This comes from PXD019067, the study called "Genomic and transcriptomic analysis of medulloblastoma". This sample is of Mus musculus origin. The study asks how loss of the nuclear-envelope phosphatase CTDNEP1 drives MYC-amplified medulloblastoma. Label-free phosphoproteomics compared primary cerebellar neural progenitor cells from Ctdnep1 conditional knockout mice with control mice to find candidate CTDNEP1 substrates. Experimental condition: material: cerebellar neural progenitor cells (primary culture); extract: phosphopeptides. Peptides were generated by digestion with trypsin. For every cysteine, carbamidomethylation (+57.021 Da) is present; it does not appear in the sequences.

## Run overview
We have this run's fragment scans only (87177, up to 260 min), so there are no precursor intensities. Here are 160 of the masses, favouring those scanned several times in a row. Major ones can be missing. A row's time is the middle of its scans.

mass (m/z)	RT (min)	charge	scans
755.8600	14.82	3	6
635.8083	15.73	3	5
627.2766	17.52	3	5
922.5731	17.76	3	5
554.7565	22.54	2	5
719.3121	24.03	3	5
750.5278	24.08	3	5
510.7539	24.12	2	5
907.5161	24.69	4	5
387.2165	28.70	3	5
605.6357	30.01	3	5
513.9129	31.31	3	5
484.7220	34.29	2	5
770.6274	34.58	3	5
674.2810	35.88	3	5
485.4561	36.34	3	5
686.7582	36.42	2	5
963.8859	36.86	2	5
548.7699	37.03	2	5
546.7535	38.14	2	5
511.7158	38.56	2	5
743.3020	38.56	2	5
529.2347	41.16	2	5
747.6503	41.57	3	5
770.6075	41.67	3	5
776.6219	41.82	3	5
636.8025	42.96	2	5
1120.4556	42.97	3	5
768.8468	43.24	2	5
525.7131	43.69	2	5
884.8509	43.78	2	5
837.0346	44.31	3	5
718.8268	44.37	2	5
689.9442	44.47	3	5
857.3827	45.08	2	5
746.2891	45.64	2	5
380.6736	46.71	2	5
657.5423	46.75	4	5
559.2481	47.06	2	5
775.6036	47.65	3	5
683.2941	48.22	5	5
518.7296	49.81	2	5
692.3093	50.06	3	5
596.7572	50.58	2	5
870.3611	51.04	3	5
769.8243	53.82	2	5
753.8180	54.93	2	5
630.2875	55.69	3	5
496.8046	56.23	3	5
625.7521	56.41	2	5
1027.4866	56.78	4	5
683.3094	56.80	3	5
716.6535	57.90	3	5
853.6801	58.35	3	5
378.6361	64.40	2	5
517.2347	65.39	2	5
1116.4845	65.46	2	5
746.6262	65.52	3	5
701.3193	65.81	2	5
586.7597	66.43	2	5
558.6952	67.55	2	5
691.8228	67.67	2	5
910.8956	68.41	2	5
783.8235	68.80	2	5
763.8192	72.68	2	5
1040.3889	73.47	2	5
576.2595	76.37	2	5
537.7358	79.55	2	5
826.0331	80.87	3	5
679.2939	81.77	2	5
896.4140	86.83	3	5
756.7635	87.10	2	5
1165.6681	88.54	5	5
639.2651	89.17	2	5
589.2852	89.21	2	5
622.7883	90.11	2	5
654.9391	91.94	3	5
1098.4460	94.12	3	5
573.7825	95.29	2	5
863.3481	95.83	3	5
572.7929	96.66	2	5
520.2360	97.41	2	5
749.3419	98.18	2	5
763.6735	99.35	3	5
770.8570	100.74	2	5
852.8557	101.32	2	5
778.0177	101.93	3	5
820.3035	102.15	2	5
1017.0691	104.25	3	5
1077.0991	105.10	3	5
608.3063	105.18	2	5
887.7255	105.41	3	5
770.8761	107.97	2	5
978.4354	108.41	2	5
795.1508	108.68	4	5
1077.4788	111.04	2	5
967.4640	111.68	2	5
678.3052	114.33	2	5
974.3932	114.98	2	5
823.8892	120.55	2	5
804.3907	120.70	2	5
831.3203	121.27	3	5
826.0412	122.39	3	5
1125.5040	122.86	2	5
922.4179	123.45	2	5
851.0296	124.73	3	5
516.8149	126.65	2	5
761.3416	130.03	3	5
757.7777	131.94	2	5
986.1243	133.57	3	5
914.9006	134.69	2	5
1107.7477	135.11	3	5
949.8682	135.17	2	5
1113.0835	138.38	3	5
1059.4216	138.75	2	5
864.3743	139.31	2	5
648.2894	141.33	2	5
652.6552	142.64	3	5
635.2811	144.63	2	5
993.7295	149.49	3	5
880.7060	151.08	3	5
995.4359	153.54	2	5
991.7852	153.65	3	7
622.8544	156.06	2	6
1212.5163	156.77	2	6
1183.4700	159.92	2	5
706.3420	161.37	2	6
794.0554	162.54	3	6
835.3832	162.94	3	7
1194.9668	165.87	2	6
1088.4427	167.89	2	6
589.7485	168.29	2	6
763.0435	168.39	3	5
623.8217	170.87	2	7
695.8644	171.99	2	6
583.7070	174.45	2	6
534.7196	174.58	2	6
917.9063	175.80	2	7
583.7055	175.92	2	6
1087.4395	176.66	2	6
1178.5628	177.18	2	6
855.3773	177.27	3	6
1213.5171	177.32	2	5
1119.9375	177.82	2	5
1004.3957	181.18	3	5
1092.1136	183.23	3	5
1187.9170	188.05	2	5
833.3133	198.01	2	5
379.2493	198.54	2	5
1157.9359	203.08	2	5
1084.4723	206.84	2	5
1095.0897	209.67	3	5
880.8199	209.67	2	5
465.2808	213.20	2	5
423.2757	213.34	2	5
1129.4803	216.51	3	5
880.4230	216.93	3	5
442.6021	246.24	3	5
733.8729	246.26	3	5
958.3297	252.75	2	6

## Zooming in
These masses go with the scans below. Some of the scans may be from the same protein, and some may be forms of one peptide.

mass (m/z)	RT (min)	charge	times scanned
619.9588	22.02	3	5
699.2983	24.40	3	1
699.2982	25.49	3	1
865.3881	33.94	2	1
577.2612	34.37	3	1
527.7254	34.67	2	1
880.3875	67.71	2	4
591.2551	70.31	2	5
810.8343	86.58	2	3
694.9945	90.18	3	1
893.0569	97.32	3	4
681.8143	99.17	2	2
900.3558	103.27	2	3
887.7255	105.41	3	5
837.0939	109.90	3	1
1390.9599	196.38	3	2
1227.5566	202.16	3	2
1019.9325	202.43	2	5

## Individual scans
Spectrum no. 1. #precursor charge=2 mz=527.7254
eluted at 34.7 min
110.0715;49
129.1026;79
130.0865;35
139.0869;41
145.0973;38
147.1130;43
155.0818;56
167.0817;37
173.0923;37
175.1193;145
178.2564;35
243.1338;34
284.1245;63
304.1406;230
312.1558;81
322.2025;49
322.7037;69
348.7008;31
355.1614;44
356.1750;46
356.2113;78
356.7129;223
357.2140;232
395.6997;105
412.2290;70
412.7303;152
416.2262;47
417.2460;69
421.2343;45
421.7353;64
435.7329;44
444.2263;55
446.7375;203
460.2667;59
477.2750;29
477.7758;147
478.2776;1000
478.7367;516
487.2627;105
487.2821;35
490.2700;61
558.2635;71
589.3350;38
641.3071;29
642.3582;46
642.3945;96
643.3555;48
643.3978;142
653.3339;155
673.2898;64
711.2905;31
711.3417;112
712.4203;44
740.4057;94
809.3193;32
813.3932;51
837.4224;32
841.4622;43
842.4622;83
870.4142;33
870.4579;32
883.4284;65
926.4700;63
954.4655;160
Labelled peaks: y1 (175.1193) | y4 (416.2262) | parent-H3PO4 2+ (478.7367) | y5 (487.2627) | y7 (643.3555) | y8 (740.4057)
Proposed sequence: M(+15.99)S(+79.97)PGVAGSPR
Reliability: 99%

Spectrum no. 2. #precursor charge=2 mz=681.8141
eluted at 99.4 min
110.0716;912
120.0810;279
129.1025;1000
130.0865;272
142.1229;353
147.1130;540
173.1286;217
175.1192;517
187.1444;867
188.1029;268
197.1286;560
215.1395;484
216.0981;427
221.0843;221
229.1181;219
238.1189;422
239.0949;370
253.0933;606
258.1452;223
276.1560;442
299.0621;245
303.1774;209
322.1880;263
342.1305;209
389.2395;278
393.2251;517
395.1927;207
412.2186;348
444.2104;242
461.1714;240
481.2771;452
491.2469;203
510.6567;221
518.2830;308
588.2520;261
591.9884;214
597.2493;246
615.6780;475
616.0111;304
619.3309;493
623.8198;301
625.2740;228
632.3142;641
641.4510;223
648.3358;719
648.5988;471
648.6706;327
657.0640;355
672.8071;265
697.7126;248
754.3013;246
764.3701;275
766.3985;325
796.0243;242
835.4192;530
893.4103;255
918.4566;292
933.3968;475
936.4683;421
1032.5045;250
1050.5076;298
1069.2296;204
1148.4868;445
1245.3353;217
Labelled peaks: Imm-F (120.0810) | y1-H2O (129.1025) | y1-NH3 (130.0865) | y1 (147.1130) | a2 (187.1444) | b2-H2O (197.1286) | b2 (215.1395) | y2-H2O (258.1452) | y2 (276.1560) | y3 (389.2395) | b4-H2O (412.2186) | int(FTEI) (491.2469) | y4 (518.2830) | y5 (619.3309) | y10 2+ (625.2740) | parent-H2O 2+ (672.8071) | y6 (766.3985) | y7-H3PO4 (835.4192) | y7 (933.3968) | y8-H3PO4 (936.4683) | y9-H3PO4 (1050.5076) | y9 (1148.4868)
Proposed sequence: LTNTS(+79.97)FTEIEK
Reliability: 98%

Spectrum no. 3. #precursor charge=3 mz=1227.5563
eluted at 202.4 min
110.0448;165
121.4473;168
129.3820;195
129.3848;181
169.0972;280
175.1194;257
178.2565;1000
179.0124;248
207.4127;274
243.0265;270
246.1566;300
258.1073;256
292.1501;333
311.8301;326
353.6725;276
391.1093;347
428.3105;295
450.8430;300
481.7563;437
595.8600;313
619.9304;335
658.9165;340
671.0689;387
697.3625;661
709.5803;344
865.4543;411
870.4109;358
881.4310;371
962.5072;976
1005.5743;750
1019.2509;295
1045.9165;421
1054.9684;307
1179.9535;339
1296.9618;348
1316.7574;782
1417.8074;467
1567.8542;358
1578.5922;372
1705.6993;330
Labelled peaks: b2 (169.0972) | y1 (175.1194) | y2 (246.1566) | int(EGA) (258.1073) | y10 2+ (481.7563) | y7 (697.3625) | y9 (865.4543) | y10 (962.5072)
Proposed sequence: APEGDDFLS(+79.97)LHADSDGEGALQVDLGEPPAPPAADAR
Reliability: 40%
Not ruled out: APEGDDFLSLHADS(+79.97)DGEGALQVDLGEPPAPPAADAR (20%)

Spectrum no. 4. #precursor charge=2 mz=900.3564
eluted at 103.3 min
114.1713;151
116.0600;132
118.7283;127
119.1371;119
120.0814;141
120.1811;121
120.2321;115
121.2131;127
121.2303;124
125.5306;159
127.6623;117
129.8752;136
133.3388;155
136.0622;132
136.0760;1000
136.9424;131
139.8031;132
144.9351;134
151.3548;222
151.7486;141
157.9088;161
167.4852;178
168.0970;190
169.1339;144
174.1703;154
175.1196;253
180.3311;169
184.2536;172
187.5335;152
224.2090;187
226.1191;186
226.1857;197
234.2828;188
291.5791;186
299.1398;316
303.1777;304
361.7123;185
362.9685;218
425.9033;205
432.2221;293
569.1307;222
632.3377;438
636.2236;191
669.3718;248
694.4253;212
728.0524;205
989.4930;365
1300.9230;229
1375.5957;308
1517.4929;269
Labelled peaks: Imm-Y (136.0760) | y1 (175.1196) | a2 (299.1398) | y2 (303.1777) | y3 (432.2221) | y5 (632.3377) | y8 (989.4930) | y12-H3PO4 (1375.5957)
Proposed sequence: YYS(+79.97)DSDDELTVEQR
Reliability: 45%
Not ruled out: YYSDS(+79.97)DDELTVEQR (45%)

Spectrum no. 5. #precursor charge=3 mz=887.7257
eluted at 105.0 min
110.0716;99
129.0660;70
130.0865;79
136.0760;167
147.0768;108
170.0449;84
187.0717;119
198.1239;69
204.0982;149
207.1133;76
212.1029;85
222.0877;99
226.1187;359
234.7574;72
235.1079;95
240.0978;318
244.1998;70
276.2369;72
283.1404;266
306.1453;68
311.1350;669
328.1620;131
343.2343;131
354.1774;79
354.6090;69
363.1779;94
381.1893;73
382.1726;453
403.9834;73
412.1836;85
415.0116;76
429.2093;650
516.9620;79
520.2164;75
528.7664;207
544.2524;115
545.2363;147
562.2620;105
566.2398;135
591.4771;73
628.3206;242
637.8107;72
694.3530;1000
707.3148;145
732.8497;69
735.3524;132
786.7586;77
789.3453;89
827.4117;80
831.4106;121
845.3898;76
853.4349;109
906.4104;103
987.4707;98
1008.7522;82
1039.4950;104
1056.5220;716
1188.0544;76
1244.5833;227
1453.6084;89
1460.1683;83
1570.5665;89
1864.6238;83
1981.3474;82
Labelled peaks: Imm-H (110.0716) | y1-H2O (129.0660) | Imm-Y (136.0760) | y1 (147.0768) | y2-NH3 (187.0717) | int(PQ-CO) (198.1239) | y2 (204.0982) | int(AY-CO) (207.1133) | int(PQ) (226.1187) | int(AY) (235.1079) | b2-NH3 (240.0978) | int(PQG) (283.1404) | int(AAY) (306.1453) | b3-NH3 (311.1350) | b3 (328.1620) | int(APQG) (354.1774) | int(PQH) (363.1779) | b4-H2O (381.1893) | b4-NH3 (382.1726) | y4-NH3 (412.1836) | y4 (429.2093) | y10 2+ (528.7664) | b5-H2O (544.2524) | b5-NH3 (545.2363) | b5 (562.2620) | int(PQHPPA) (628.3206) | y7 (694.3530) | b6-H2O (707.3148) | y14 2+ (735.3524) | y8 (831.4106) | b8-H2O (906.4104) | y10-NH3 (1039.4950) | y10 (1056.5220) | y12 (1244.5833)
Proposed sequence: QQAAYYAQTS(+79.97)PQGMPQHPPAPQGQ
Reliability: 80%
Not ruled out: QQAAYYAQT(+79.97)SPQGMPQHPPAPQGQ (10%)

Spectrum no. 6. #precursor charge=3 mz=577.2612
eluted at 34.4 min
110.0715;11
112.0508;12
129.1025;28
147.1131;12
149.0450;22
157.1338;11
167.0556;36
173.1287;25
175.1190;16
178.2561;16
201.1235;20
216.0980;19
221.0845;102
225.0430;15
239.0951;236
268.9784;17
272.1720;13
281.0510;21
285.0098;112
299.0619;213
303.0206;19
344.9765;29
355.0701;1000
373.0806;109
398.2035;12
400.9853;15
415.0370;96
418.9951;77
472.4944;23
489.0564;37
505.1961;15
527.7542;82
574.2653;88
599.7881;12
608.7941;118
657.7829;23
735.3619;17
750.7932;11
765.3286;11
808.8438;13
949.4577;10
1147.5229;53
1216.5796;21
Labelled peaks: a2 (173.1287) | y1 (175.1190) | b2 (201.1235) | b4-H2O (398.2035) | y11-H3PO4 2+ (608.7941) | y11 2+ (657.7829) | y6 (735.3619) | y13 2+ (765.3286) | y14 2+ (808.8438) | y8 (949.4577) | y11-H3PO4 (1216.5796)
Proposed sequence: LSSQPS(+79.97)TDVSTDKER
Reliability: 65%
Not ruled out: LSSQPST(+79.97)DVSTDKER (25%)

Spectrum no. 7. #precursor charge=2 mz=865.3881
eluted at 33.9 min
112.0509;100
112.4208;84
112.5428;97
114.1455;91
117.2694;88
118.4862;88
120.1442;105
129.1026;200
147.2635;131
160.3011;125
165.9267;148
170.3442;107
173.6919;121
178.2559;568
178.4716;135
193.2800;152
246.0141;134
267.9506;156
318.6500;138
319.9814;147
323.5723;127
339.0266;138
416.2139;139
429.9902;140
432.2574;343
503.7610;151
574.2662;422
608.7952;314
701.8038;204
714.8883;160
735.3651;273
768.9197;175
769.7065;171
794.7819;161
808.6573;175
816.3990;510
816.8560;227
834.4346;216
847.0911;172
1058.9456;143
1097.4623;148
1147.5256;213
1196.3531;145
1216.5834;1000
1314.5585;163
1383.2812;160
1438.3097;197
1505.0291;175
Labelled peaks: b4 (416.2139) | y3 (432.2574) | y11-H3PO4 2+ (608.7952) | y6 (735.3651) | parent-H3PO4 2+ (816.3990) | y7 (834.4346) | y11-H3PO4 (1216.5834) | y11 (1314.5585)
Proposed sequence: LSSQPS(+79.97)TDVSTDKER
Reliability: 55%
Not ruled out: LSSQPST(+79.97)DVSTDKER (35%)

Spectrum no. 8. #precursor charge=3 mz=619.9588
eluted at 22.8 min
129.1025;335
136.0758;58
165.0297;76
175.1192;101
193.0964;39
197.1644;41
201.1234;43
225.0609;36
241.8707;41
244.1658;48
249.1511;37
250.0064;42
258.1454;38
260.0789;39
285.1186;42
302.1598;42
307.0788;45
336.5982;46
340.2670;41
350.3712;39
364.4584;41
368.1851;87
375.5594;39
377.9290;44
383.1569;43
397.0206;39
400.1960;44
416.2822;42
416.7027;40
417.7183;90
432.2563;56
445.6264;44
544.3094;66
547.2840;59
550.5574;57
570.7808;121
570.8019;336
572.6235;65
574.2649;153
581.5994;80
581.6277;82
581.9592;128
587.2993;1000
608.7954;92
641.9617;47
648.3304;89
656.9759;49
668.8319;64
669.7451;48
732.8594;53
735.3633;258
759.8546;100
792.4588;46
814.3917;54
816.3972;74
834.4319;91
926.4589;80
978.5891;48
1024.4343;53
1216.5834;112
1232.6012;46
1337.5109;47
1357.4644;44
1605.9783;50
Labelled peaks: y1 (175.1192) | int(LS) (201.1234) | int(KE) (258.1454) | y6 2+ (368.1851) | y7 2+ (417.7183) | y3 (432.2563) | b5 (544.3094) | y4 (547.2840) | parent-H3PO4 3+ (587.2993) | y11-H3PO4 2+ (608.7954) | y5 (648.3304) | y6 (735.3633) | y14-H3PO4 2+ (759.8546) | y15-H3PO4 2+ (816.3972) | y7 (834.4319) | b9-H3PO4 (926.4589) | b9 (1024.4343) | y11-H3PO4 (1216.5834)
Proposed sequence: KLSSQPS(+79.97)TDVSTDKER
Reliability: 75%
Not ruled out: KLSSQPST(+79.97)DVSTDKER (25%)

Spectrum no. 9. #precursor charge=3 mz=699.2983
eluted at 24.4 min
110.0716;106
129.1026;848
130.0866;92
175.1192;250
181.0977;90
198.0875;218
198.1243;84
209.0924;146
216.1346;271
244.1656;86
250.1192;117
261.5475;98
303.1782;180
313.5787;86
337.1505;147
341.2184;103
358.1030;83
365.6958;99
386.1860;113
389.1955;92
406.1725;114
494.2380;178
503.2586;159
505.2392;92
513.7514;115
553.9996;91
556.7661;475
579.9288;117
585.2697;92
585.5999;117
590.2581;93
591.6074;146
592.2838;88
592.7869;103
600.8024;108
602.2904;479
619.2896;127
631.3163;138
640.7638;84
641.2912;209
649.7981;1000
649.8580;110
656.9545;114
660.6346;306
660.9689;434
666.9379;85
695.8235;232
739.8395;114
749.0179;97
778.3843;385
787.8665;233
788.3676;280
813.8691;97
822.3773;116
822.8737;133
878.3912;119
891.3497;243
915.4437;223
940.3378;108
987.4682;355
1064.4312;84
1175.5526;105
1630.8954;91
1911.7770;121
Labelled peaks: y1 (175.1192) | b2-H2O (209.0924) | b3-H2O (337.1505) | y6 2+ (365.6958) | int(PCK) (386.1860) | y8 2+ (494.2380) | y4 (505.2392) | y5-NH3 (585.2697) | y5 (602.2904) | y12 2+ (695.8235) | y14 2+ (787.8665) | y14 2+ isotope (788.3676) | y15-H3PO4 2+ (822.3773) | y15-H3PO4 2+ isotope (822.8737) | y8 (987.4682) | y10 (1175.5526)
Proposed sequence: EPQS(+79.97)PSSQSTPCKPTNDR
Reliability: 98%

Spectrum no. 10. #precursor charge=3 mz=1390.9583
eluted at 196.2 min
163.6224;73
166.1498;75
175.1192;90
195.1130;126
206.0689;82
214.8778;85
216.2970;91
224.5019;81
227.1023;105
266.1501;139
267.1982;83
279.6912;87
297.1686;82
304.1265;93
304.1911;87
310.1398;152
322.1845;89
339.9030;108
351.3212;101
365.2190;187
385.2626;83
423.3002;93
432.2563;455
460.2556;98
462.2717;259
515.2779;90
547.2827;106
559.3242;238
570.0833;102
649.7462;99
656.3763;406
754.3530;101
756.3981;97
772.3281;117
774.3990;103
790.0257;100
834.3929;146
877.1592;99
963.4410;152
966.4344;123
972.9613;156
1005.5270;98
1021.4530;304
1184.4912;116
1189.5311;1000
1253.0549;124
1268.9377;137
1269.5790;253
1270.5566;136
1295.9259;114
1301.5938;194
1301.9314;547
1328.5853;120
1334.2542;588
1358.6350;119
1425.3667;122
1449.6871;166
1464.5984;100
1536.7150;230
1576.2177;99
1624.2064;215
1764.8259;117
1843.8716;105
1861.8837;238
Labelled peaks: y1 (175.1192) | int(APP) (266.1501) | b4 (365.2190) | y4 (432.2563) | int(PPPPA) (460.2556) | b5 (462.2717) | y5 (547.2827) | b6 (559.3242) | y8 (834.3929) | y9 (963.4410) | y18-H3PO4 2+ (972.9613) | y11 (1189.5311) | y22 2+ (1253.0549) | y36 3+ (1334.2542) | y13 (1449.6871) | y14 (1536.7150) | y29 2+ (1624.2064) | y16 (1764.8259) | y17-H2O (1843.8716) | y17 (1861.8837)
Proposed sequence: VAPPPPALT(+79.97)PDSQTVDSSCKT(+79.97)PEVSFLPEEASEDTGVR
Reliability: 60%
Not ruled out: VAPPPPALT(+79.97)PDSQTVDSS(+79.97)CKTPEVSFLPEEASEDTGVR (10%); VAPPPPALT(+79.97)PDSQTVDS(+79.97)SCKTPEVSFLPEEASEDTGVR (10%); VAPPPPALT(+79.97)PDS(+79.97)QTVDSSCKTPEVSFLPEEASEDTGVR (5%)

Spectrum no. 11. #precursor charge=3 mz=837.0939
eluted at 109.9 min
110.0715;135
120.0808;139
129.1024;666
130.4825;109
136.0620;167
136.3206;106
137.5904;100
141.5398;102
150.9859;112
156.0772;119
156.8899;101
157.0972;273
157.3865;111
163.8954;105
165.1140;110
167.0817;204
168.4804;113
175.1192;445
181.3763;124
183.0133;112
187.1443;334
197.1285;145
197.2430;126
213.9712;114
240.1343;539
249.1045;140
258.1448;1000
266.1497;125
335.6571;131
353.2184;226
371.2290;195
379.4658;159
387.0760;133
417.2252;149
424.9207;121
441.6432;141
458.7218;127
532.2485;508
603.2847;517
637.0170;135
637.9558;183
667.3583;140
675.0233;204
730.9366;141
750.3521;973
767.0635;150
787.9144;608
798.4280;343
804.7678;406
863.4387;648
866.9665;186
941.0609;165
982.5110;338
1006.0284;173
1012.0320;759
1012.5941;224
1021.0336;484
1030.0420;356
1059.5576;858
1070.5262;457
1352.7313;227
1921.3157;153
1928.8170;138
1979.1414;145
Labelled peaks: Imm-F (120.0808) | a2 (129.1024) | b2 (157.0972) | y1 (175.1192) | int(PV) (197.1285) | b3-H2O (240.1343) | b3 (258.1448) | b4-H2O (353.2184) | b4 (371.2290) | int(PYR) (417.2252) | y5 (532.2485) | y6 (603.2847) | y7 (750.3521) | y8 (863.4387) | b9 (1012.5941) | y19-H3PO4 2+ (1021.0336) | y10 (1059.5576) | b13-H3PO4 (1352.7313)
Proposed sequence: GVTIPYRPKPSSS(+79.97)PVIFAGGQDR
Reliability: 60%
Not ruled out: GVTIPYRPKPS(+79.97)SSPVIFAGGQDR (15%); GVTIPYRPKPSS(+79.97)SPVIFAGGQDR (15%)

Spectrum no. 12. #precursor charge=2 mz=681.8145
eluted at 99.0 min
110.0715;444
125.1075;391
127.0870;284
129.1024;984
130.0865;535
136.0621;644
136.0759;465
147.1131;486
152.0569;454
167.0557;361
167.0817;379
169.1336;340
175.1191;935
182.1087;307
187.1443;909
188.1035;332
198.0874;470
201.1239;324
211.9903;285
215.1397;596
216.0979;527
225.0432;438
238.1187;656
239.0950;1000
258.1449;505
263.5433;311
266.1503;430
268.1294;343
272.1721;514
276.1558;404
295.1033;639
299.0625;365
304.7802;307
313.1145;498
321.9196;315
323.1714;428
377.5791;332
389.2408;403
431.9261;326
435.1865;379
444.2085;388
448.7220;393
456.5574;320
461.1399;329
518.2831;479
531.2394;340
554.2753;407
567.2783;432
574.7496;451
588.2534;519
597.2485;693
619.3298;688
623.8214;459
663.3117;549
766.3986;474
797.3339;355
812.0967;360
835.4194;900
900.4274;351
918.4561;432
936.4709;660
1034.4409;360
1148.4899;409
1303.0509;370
Same precursor as scan 2 and at about the same time. Recurring here: scan 2's b2, y1, y2, y3, y4, y5, y6 and y9.
Labelled peaks: y1-H2O (129.1024) | y1-NH3 (130.0865) | y1 (147.1131) | a2 (187.1443) | b2 (215.1397) | y2-H2O (258.1449) | y2 (276.1558) | y3 (389.2408) | y4 (518.2831) | y9 2+ (574.7496) | y5 (619.3298) | y6 (766.3986) | y7-H3PO4 (835.4194) | y8-H3PO4 (936.4709) | y8 (1034.4409) | y9 (1148.4899)
Proposed sequence: LTNTS(+79.97)FTEIEK
Reliability: 90%
Not ruled out: LTNT(+79.97)SFTEIEK (10%)

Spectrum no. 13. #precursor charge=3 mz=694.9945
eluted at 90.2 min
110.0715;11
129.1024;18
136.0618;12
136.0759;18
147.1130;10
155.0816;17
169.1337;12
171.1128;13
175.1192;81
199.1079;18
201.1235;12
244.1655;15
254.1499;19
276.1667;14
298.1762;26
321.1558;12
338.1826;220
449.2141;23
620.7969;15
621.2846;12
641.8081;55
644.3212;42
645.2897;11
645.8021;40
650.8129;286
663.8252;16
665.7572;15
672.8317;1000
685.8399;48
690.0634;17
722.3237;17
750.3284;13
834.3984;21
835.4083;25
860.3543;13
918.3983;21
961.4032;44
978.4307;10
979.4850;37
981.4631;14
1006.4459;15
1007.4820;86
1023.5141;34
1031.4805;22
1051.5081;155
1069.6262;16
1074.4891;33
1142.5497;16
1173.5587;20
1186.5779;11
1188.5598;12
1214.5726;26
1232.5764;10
Labelled peaks: y1 (175.1192) | y2 (276.1667) | y5 (621.2846) | b6 (722.3237) | y6 (750.3284) | b7 (835.4083) | y9 (1006.4459) | b11-NH3 (1188.5598)
Proposed sequence: RTST(+79.97)PVILEGAQEETDTR
Reliability: 55%
Not ruled out: RTS(+79.97)TPVILEGAQEETDTR (25%); RT(+79.97)STPVILEGAQEETDTR (10%)

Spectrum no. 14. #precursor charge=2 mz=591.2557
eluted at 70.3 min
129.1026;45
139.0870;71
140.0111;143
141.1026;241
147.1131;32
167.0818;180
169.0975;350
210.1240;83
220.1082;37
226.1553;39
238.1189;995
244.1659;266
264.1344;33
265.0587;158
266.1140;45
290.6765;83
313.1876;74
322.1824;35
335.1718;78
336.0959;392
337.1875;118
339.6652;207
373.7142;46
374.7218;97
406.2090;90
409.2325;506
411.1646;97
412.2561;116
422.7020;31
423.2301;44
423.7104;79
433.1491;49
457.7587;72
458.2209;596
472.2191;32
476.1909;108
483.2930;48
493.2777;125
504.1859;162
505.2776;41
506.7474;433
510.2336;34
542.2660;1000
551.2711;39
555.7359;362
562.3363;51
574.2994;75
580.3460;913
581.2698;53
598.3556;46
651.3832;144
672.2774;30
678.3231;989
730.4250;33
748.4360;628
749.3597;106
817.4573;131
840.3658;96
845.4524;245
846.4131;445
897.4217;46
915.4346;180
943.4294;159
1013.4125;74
Labelled peaks: y1-H2O (129.1026) | a2 (141.1026) | y1 (147.1131) | b2 (169.0975) | y2-H2O (226.1553) | b3-H3PO4 (238.1189) | y2 (244.1659) | int(PS(+79.97)) (265.0587) | y6-H3PO4 2+ (290.6765) | y3-H3PO4 (313.1876) | b4-H3PO4 (335.1718) | b3 (336.0959) | int(PAPA) (337.1875) | y6 2+ (339.6652) | y8-H3PO4 2+ (374.7218) | b5-H3PO4 (406.2090) | y3 (411.1646) | y4-H3PO4 (412.2561) | y8 2+ (423.7104) | b4 (433.1491) | y9-H3PO4 2+ (458.2209) | a5 (476.1909) | y5-H3PO4 (483.2930) | b5 (504.1859) | y10-H3PO4 2+ (506.7474) | y4 (510.2336) | parent-H3PO4 2+ (542.2660) | y10 2+ (555.7359) | b7-H3PO4 (574.2994) | y6-H3PO4 (580.3460) | y5 (581.2698) | y7-H3PO4 (651.3832) | b7 (672.2774) | y6 (678.3231) | y8-H3PO4 (748.4360) | y7 (749.3597) | b9-H3PO4 (840.3658) | y8 (846.4131) | y9-H3PO4 (915.4346) | y9 (1013.4125)
Proposed sequence: APS(+79.97)PAPAVS(+79.97)PK
Reliability: 99%

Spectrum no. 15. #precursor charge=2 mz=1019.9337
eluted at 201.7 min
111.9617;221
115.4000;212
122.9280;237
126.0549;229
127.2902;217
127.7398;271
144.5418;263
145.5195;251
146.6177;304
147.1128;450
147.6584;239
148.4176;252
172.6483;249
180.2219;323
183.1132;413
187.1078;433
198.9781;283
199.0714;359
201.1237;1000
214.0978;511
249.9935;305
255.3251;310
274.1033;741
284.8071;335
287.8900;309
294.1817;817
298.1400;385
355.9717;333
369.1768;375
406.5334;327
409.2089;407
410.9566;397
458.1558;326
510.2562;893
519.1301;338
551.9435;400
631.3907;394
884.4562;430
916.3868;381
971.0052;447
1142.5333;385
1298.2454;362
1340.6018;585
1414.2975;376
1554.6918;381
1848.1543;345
Labelled peaks: y1 (147.1128) | a2 (201.1237) | int(SAD) (274.1033) | y2 (294.1817) | b3-H2O (298.1400) | b4-H2O (369.1768) | y3 (409.2089) | y4 (510.2562) | y7 (884.4562) | y9 (1142.5333) | y11-H3PO4 (1340.6018) | y13-H3PO4 (1554.6918)
Proposed sequence: EVSADVS(+79.97)EEENFLTDFK
Reliability: 99%

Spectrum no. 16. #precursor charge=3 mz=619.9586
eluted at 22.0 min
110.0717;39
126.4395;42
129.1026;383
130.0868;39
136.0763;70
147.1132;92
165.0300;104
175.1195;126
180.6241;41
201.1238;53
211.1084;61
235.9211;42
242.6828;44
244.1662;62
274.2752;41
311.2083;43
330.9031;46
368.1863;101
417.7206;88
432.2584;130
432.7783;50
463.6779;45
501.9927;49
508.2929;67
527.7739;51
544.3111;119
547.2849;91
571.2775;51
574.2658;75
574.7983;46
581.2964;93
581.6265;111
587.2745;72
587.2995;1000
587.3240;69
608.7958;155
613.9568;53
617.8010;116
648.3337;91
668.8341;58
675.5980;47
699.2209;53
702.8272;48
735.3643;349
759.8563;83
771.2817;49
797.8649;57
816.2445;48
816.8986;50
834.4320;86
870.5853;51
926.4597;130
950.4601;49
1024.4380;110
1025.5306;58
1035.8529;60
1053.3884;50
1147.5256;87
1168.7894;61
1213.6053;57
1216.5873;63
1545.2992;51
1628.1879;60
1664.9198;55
Labelled peaks: y1 (175.1195) | int(LS) (201.1238) | b3-H2O (311.2083) | y6 2+ (368.1863) | y7 2+ (417.7206) | y3 (432.2584) | b5 (544.3111) | y4 (547.2849) | parent-H3PO4 3+ (587.2995) | y11-H3PO4 2+ (608.7958) | parent-H2O 3+ (613.9568) | y5 (648.3337) | y6 (735.3643) | y14-H3PO4 2+ (759.8563) | y7 (834.4320) | b9-H3PO4 (926.4597) | b9 (1024.4380) | b10-H3PO4 (1025.5306) | b12-H3PO4 (1213.6053) | y11-H3PO4 (1216.5873)
Proposed sequence: KLSSQPS(+79.97)TDVSTDKER
Reliability: 70%
Not ruled out: KLSSQPST(+79.97)DVSTDKER (25%)

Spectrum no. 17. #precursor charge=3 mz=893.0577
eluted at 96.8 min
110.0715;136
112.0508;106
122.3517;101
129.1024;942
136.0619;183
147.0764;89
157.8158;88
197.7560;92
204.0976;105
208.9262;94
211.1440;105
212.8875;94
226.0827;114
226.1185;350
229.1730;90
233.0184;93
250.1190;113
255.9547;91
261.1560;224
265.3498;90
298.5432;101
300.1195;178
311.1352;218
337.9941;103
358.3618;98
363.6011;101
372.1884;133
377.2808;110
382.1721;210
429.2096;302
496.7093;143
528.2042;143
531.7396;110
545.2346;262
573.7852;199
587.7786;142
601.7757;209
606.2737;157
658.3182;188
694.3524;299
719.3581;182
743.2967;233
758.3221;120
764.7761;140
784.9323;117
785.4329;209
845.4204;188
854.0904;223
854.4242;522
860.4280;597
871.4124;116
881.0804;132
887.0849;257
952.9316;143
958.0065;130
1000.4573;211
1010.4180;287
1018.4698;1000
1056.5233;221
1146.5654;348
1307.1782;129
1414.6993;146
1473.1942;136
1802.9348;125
Labelled peaks: Imm-H (110.0715) | y1 (147.0764) | y2 (204.0976) | b3-NH3 (311.1352) | b4-NH3 (382.1721) | y4 (429.2096) | b5-NH3 (545.2346) | y7 (694.3524) | y10 (1056.5233)
Proposed sequence: QQAAYY(+79.97)AQTSPQGM(+15.99)PQHPPAPQGQ
Reliability: 35%
Not ruled out: QQAAYYAQTS(+79.97)PQGM(+15.99)PQHPPAPQGQ (20%)

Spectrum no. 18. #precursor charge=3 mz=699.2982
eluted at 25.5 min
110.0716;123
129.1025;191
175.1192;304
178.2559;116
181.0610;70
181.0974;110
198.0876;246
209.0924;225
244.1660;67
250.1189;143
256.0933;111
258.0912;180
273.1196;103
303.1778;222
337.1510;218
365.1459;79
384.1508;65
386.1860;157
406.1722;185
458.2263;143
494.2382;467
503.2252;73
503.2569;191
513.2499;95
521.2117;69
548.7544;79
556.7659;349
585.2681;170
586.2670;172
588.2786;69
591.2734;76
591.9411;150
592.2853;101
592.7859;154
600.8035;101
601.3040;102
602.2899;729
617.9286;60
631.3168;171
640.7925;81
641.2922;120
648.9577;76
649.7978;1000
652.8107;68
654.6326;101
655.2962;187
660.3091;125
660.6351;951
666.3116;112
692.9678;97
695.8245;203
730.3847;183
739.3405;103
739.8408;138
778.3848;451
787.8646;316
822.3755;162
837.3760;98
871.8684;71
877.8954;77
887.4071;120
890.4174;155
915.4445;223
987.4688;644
The same precursor as scan 9. Recurring here: that scan's y1, y5, y8, y8 2+, y12 2+ and y14 2+.
Labelled peaks: y1 (175.1192) | b2-H2O (209.0924) | y2-NH3 (273.1196) | b3-H2O (337.1510) | int(PCK) (386.1860) | y8 2+ (494.2382) | y5-NH3 (585.2681) | y10 2+ (588.2786) | y5 (602.2899) | y12 2+ (695.8245) | y6 (730.3847) | y13 2+ (739.3405) | y13 2+ isotope (739.8408) | y14 2+ (787.8646) | y15-H3PO4 2+ (822.3755) | y7 (890.4174) | y8 (987.4688)
Proposed sequence: EPQS(+79.97)PSSQSTPCKPTNDR
Reliability: 99%

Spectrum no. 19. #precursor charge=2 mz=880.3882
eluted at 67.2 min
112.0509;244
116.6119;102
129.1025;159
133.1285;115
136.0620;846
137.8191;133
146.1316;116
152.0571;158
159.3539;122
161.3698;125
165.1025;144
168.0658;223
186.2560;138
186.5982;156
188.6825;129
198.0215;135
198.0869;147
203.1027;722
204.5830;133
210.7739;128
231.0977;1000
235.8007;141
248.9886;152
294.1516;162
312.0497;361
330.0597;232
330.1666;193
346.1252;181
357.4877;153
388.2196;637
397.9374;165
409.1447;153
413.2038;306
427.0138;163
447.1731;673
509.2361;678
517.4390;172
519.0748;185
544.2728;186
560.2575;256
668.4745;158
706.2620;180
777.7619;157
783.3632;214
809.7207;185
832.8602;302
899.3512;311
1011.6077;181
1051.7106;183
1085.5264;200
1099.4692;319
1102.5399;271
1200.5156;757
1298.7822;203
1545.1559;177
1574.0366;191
Labelled peaks: y1-H2O (129.1025) | a2 (203.1027) | b2 (231.0977) | int(TDI) (330.1666) | int(ETD) (346.1252) | y4 (388.2196) | b4 (447.1731) | y6-H3PO4 (544.2728) | b5 (560.2575) | y8 (899.3512) | y10 (1099.4692) | y11-H3PO4 (1102.5399) | y11 (1200.5156)
Proposed sequence: TETDITTVEQSS(+79.97)PSGK
Reliability: 70%
Not ruled out: TETDITTVEQS(+79.97)SPSGK (15%)

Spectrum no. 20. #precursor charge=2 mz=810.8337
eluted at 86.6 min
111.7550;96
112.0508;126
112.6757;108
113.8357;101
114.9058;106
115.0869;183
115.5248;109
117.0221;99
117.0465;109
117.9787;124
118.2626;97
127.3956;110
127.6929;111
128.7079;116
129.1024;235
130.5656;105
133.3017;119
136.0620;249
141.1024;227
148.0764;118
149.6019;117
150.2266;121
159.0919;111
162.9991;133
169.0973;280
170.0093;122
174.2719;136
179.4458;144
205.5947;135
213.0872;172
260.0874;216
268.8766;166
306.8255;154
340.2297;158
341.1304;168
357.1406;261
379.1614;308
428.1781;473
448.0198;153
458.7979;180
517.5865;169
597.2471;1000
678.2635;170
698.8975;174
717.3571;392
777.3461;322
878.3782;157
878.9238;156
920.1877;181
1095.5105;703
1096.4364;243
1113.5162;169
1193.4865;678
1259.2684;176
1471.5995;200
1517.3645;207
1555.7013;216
Labelled peaks: y1-H2O (129.1024) | Imm-W (159.0919) | b3 (260.0874) | b4 (357.1406) | b5 (428.1781) | y10 2+ (597.2471) | y6 (717.3571) | y10-H3PO4 (1095.5105) | y9 (1096.4364) | y10 (1193.4865)
Proposed sequence: SGDPAPPDS(+79.97)PSWEAK
Reliability: 90%

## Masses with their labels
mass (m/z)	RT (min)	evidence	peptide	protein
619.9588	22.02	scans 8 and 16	KLSSQPS(+79.97)TDVSTDKER (site uncertain)	Bod1l
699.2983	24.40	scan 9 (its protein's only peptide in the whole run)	EPQS(+79.97)PSSQSTPCKPTNDR	Afg2a (rests on one peptide)
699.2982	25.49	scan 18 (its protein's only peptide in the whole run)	EPQS(+79.97)PSSQSTPCKPTNDR	Afg2a (rests on one peptide)
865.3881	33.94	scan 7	LSSQPS(+79.97)TDVSTDKER (site uncertain)	Bod1l
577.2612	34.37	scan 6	LSSQPS(+79.97)TDVSTDKER (site uncertain)	Bod1l
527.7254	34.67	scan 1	M(+15.99)S(+79.97)PGVAGSPR	Ncoa2
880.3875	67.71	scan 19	TETDITTVEQSS(+79.97)PSGK (site uncertain)	Bod1l
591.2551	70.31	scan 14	APS(+79.97)PAPAVS(+79.97)PK	Scaf1
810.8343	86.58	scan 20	SGDPAPPDS(+79.97)PSWEAK	Scaf1
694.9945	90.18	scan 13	RTST(+79.97)PVILEGAQEETDTR (site uncertain)	Bod1l
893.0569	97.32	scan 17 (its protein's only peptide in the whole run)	QQAAYY(+79.97)AQTSPQGM(+15.99)PQHPPAPQGQ (only a guess)	Fubp1, if the peptide is right (rests on one peptide)
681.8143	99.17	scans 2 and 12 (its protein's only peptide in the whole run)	LTNTS(+79.97)FTEIEK	Arfgap3 (rests on one peptide)
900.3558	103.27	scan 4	YYS(+79.97)DSDDELTVEQR (site uncertain)	Bod1l
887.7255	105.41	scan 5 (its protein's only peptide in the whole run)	QQAAYYAQTS(+79.97)PQGMPQHPPAPQGQ (site uncertain)	Fubp1 (rests on one peptide)
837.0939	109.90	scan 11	GVTIPYRPKPSSS(+79.97)PVIFAGGQDR (site uncertain)	Pcbp2
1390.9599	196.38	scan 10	VAPPPPALT(+79.97)PDSQTVDSSCKT(+79.97)PEVSFLPEEASEDTGVR (site uncertain)	Scaf1
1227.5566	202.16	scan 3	APEGDDFLS(+79.97)LHADSDGEGALQVDLGEPPAPPAADAR (only a guess)	Scaf1, if the peptide is right
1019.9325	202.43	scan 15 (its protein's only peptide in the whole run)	EVSADVS(+79.97)EEENFLTDFK	Ptprz1 (rests on one peptide)

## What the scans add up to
- Scans 4, 6, 7, 8, 13, 16 and 19: 5 peptides of Biorientation of chromosomes in cell division protein 1-like 1 (Bod1l, E9Q6J5). These scans cover residues 234-249, 478-491, 654-671 and 2830-2845 of its 3032 residues.
- Scans 10, 14 and 20: 3 peptides of Splicing factor, arginine/serine-rich 19 (Scaf1, Q5U4C3). These scans cover residues 510-524, 674-684 and 928-965 of its 1256 residues. Scan 3 may belong here too.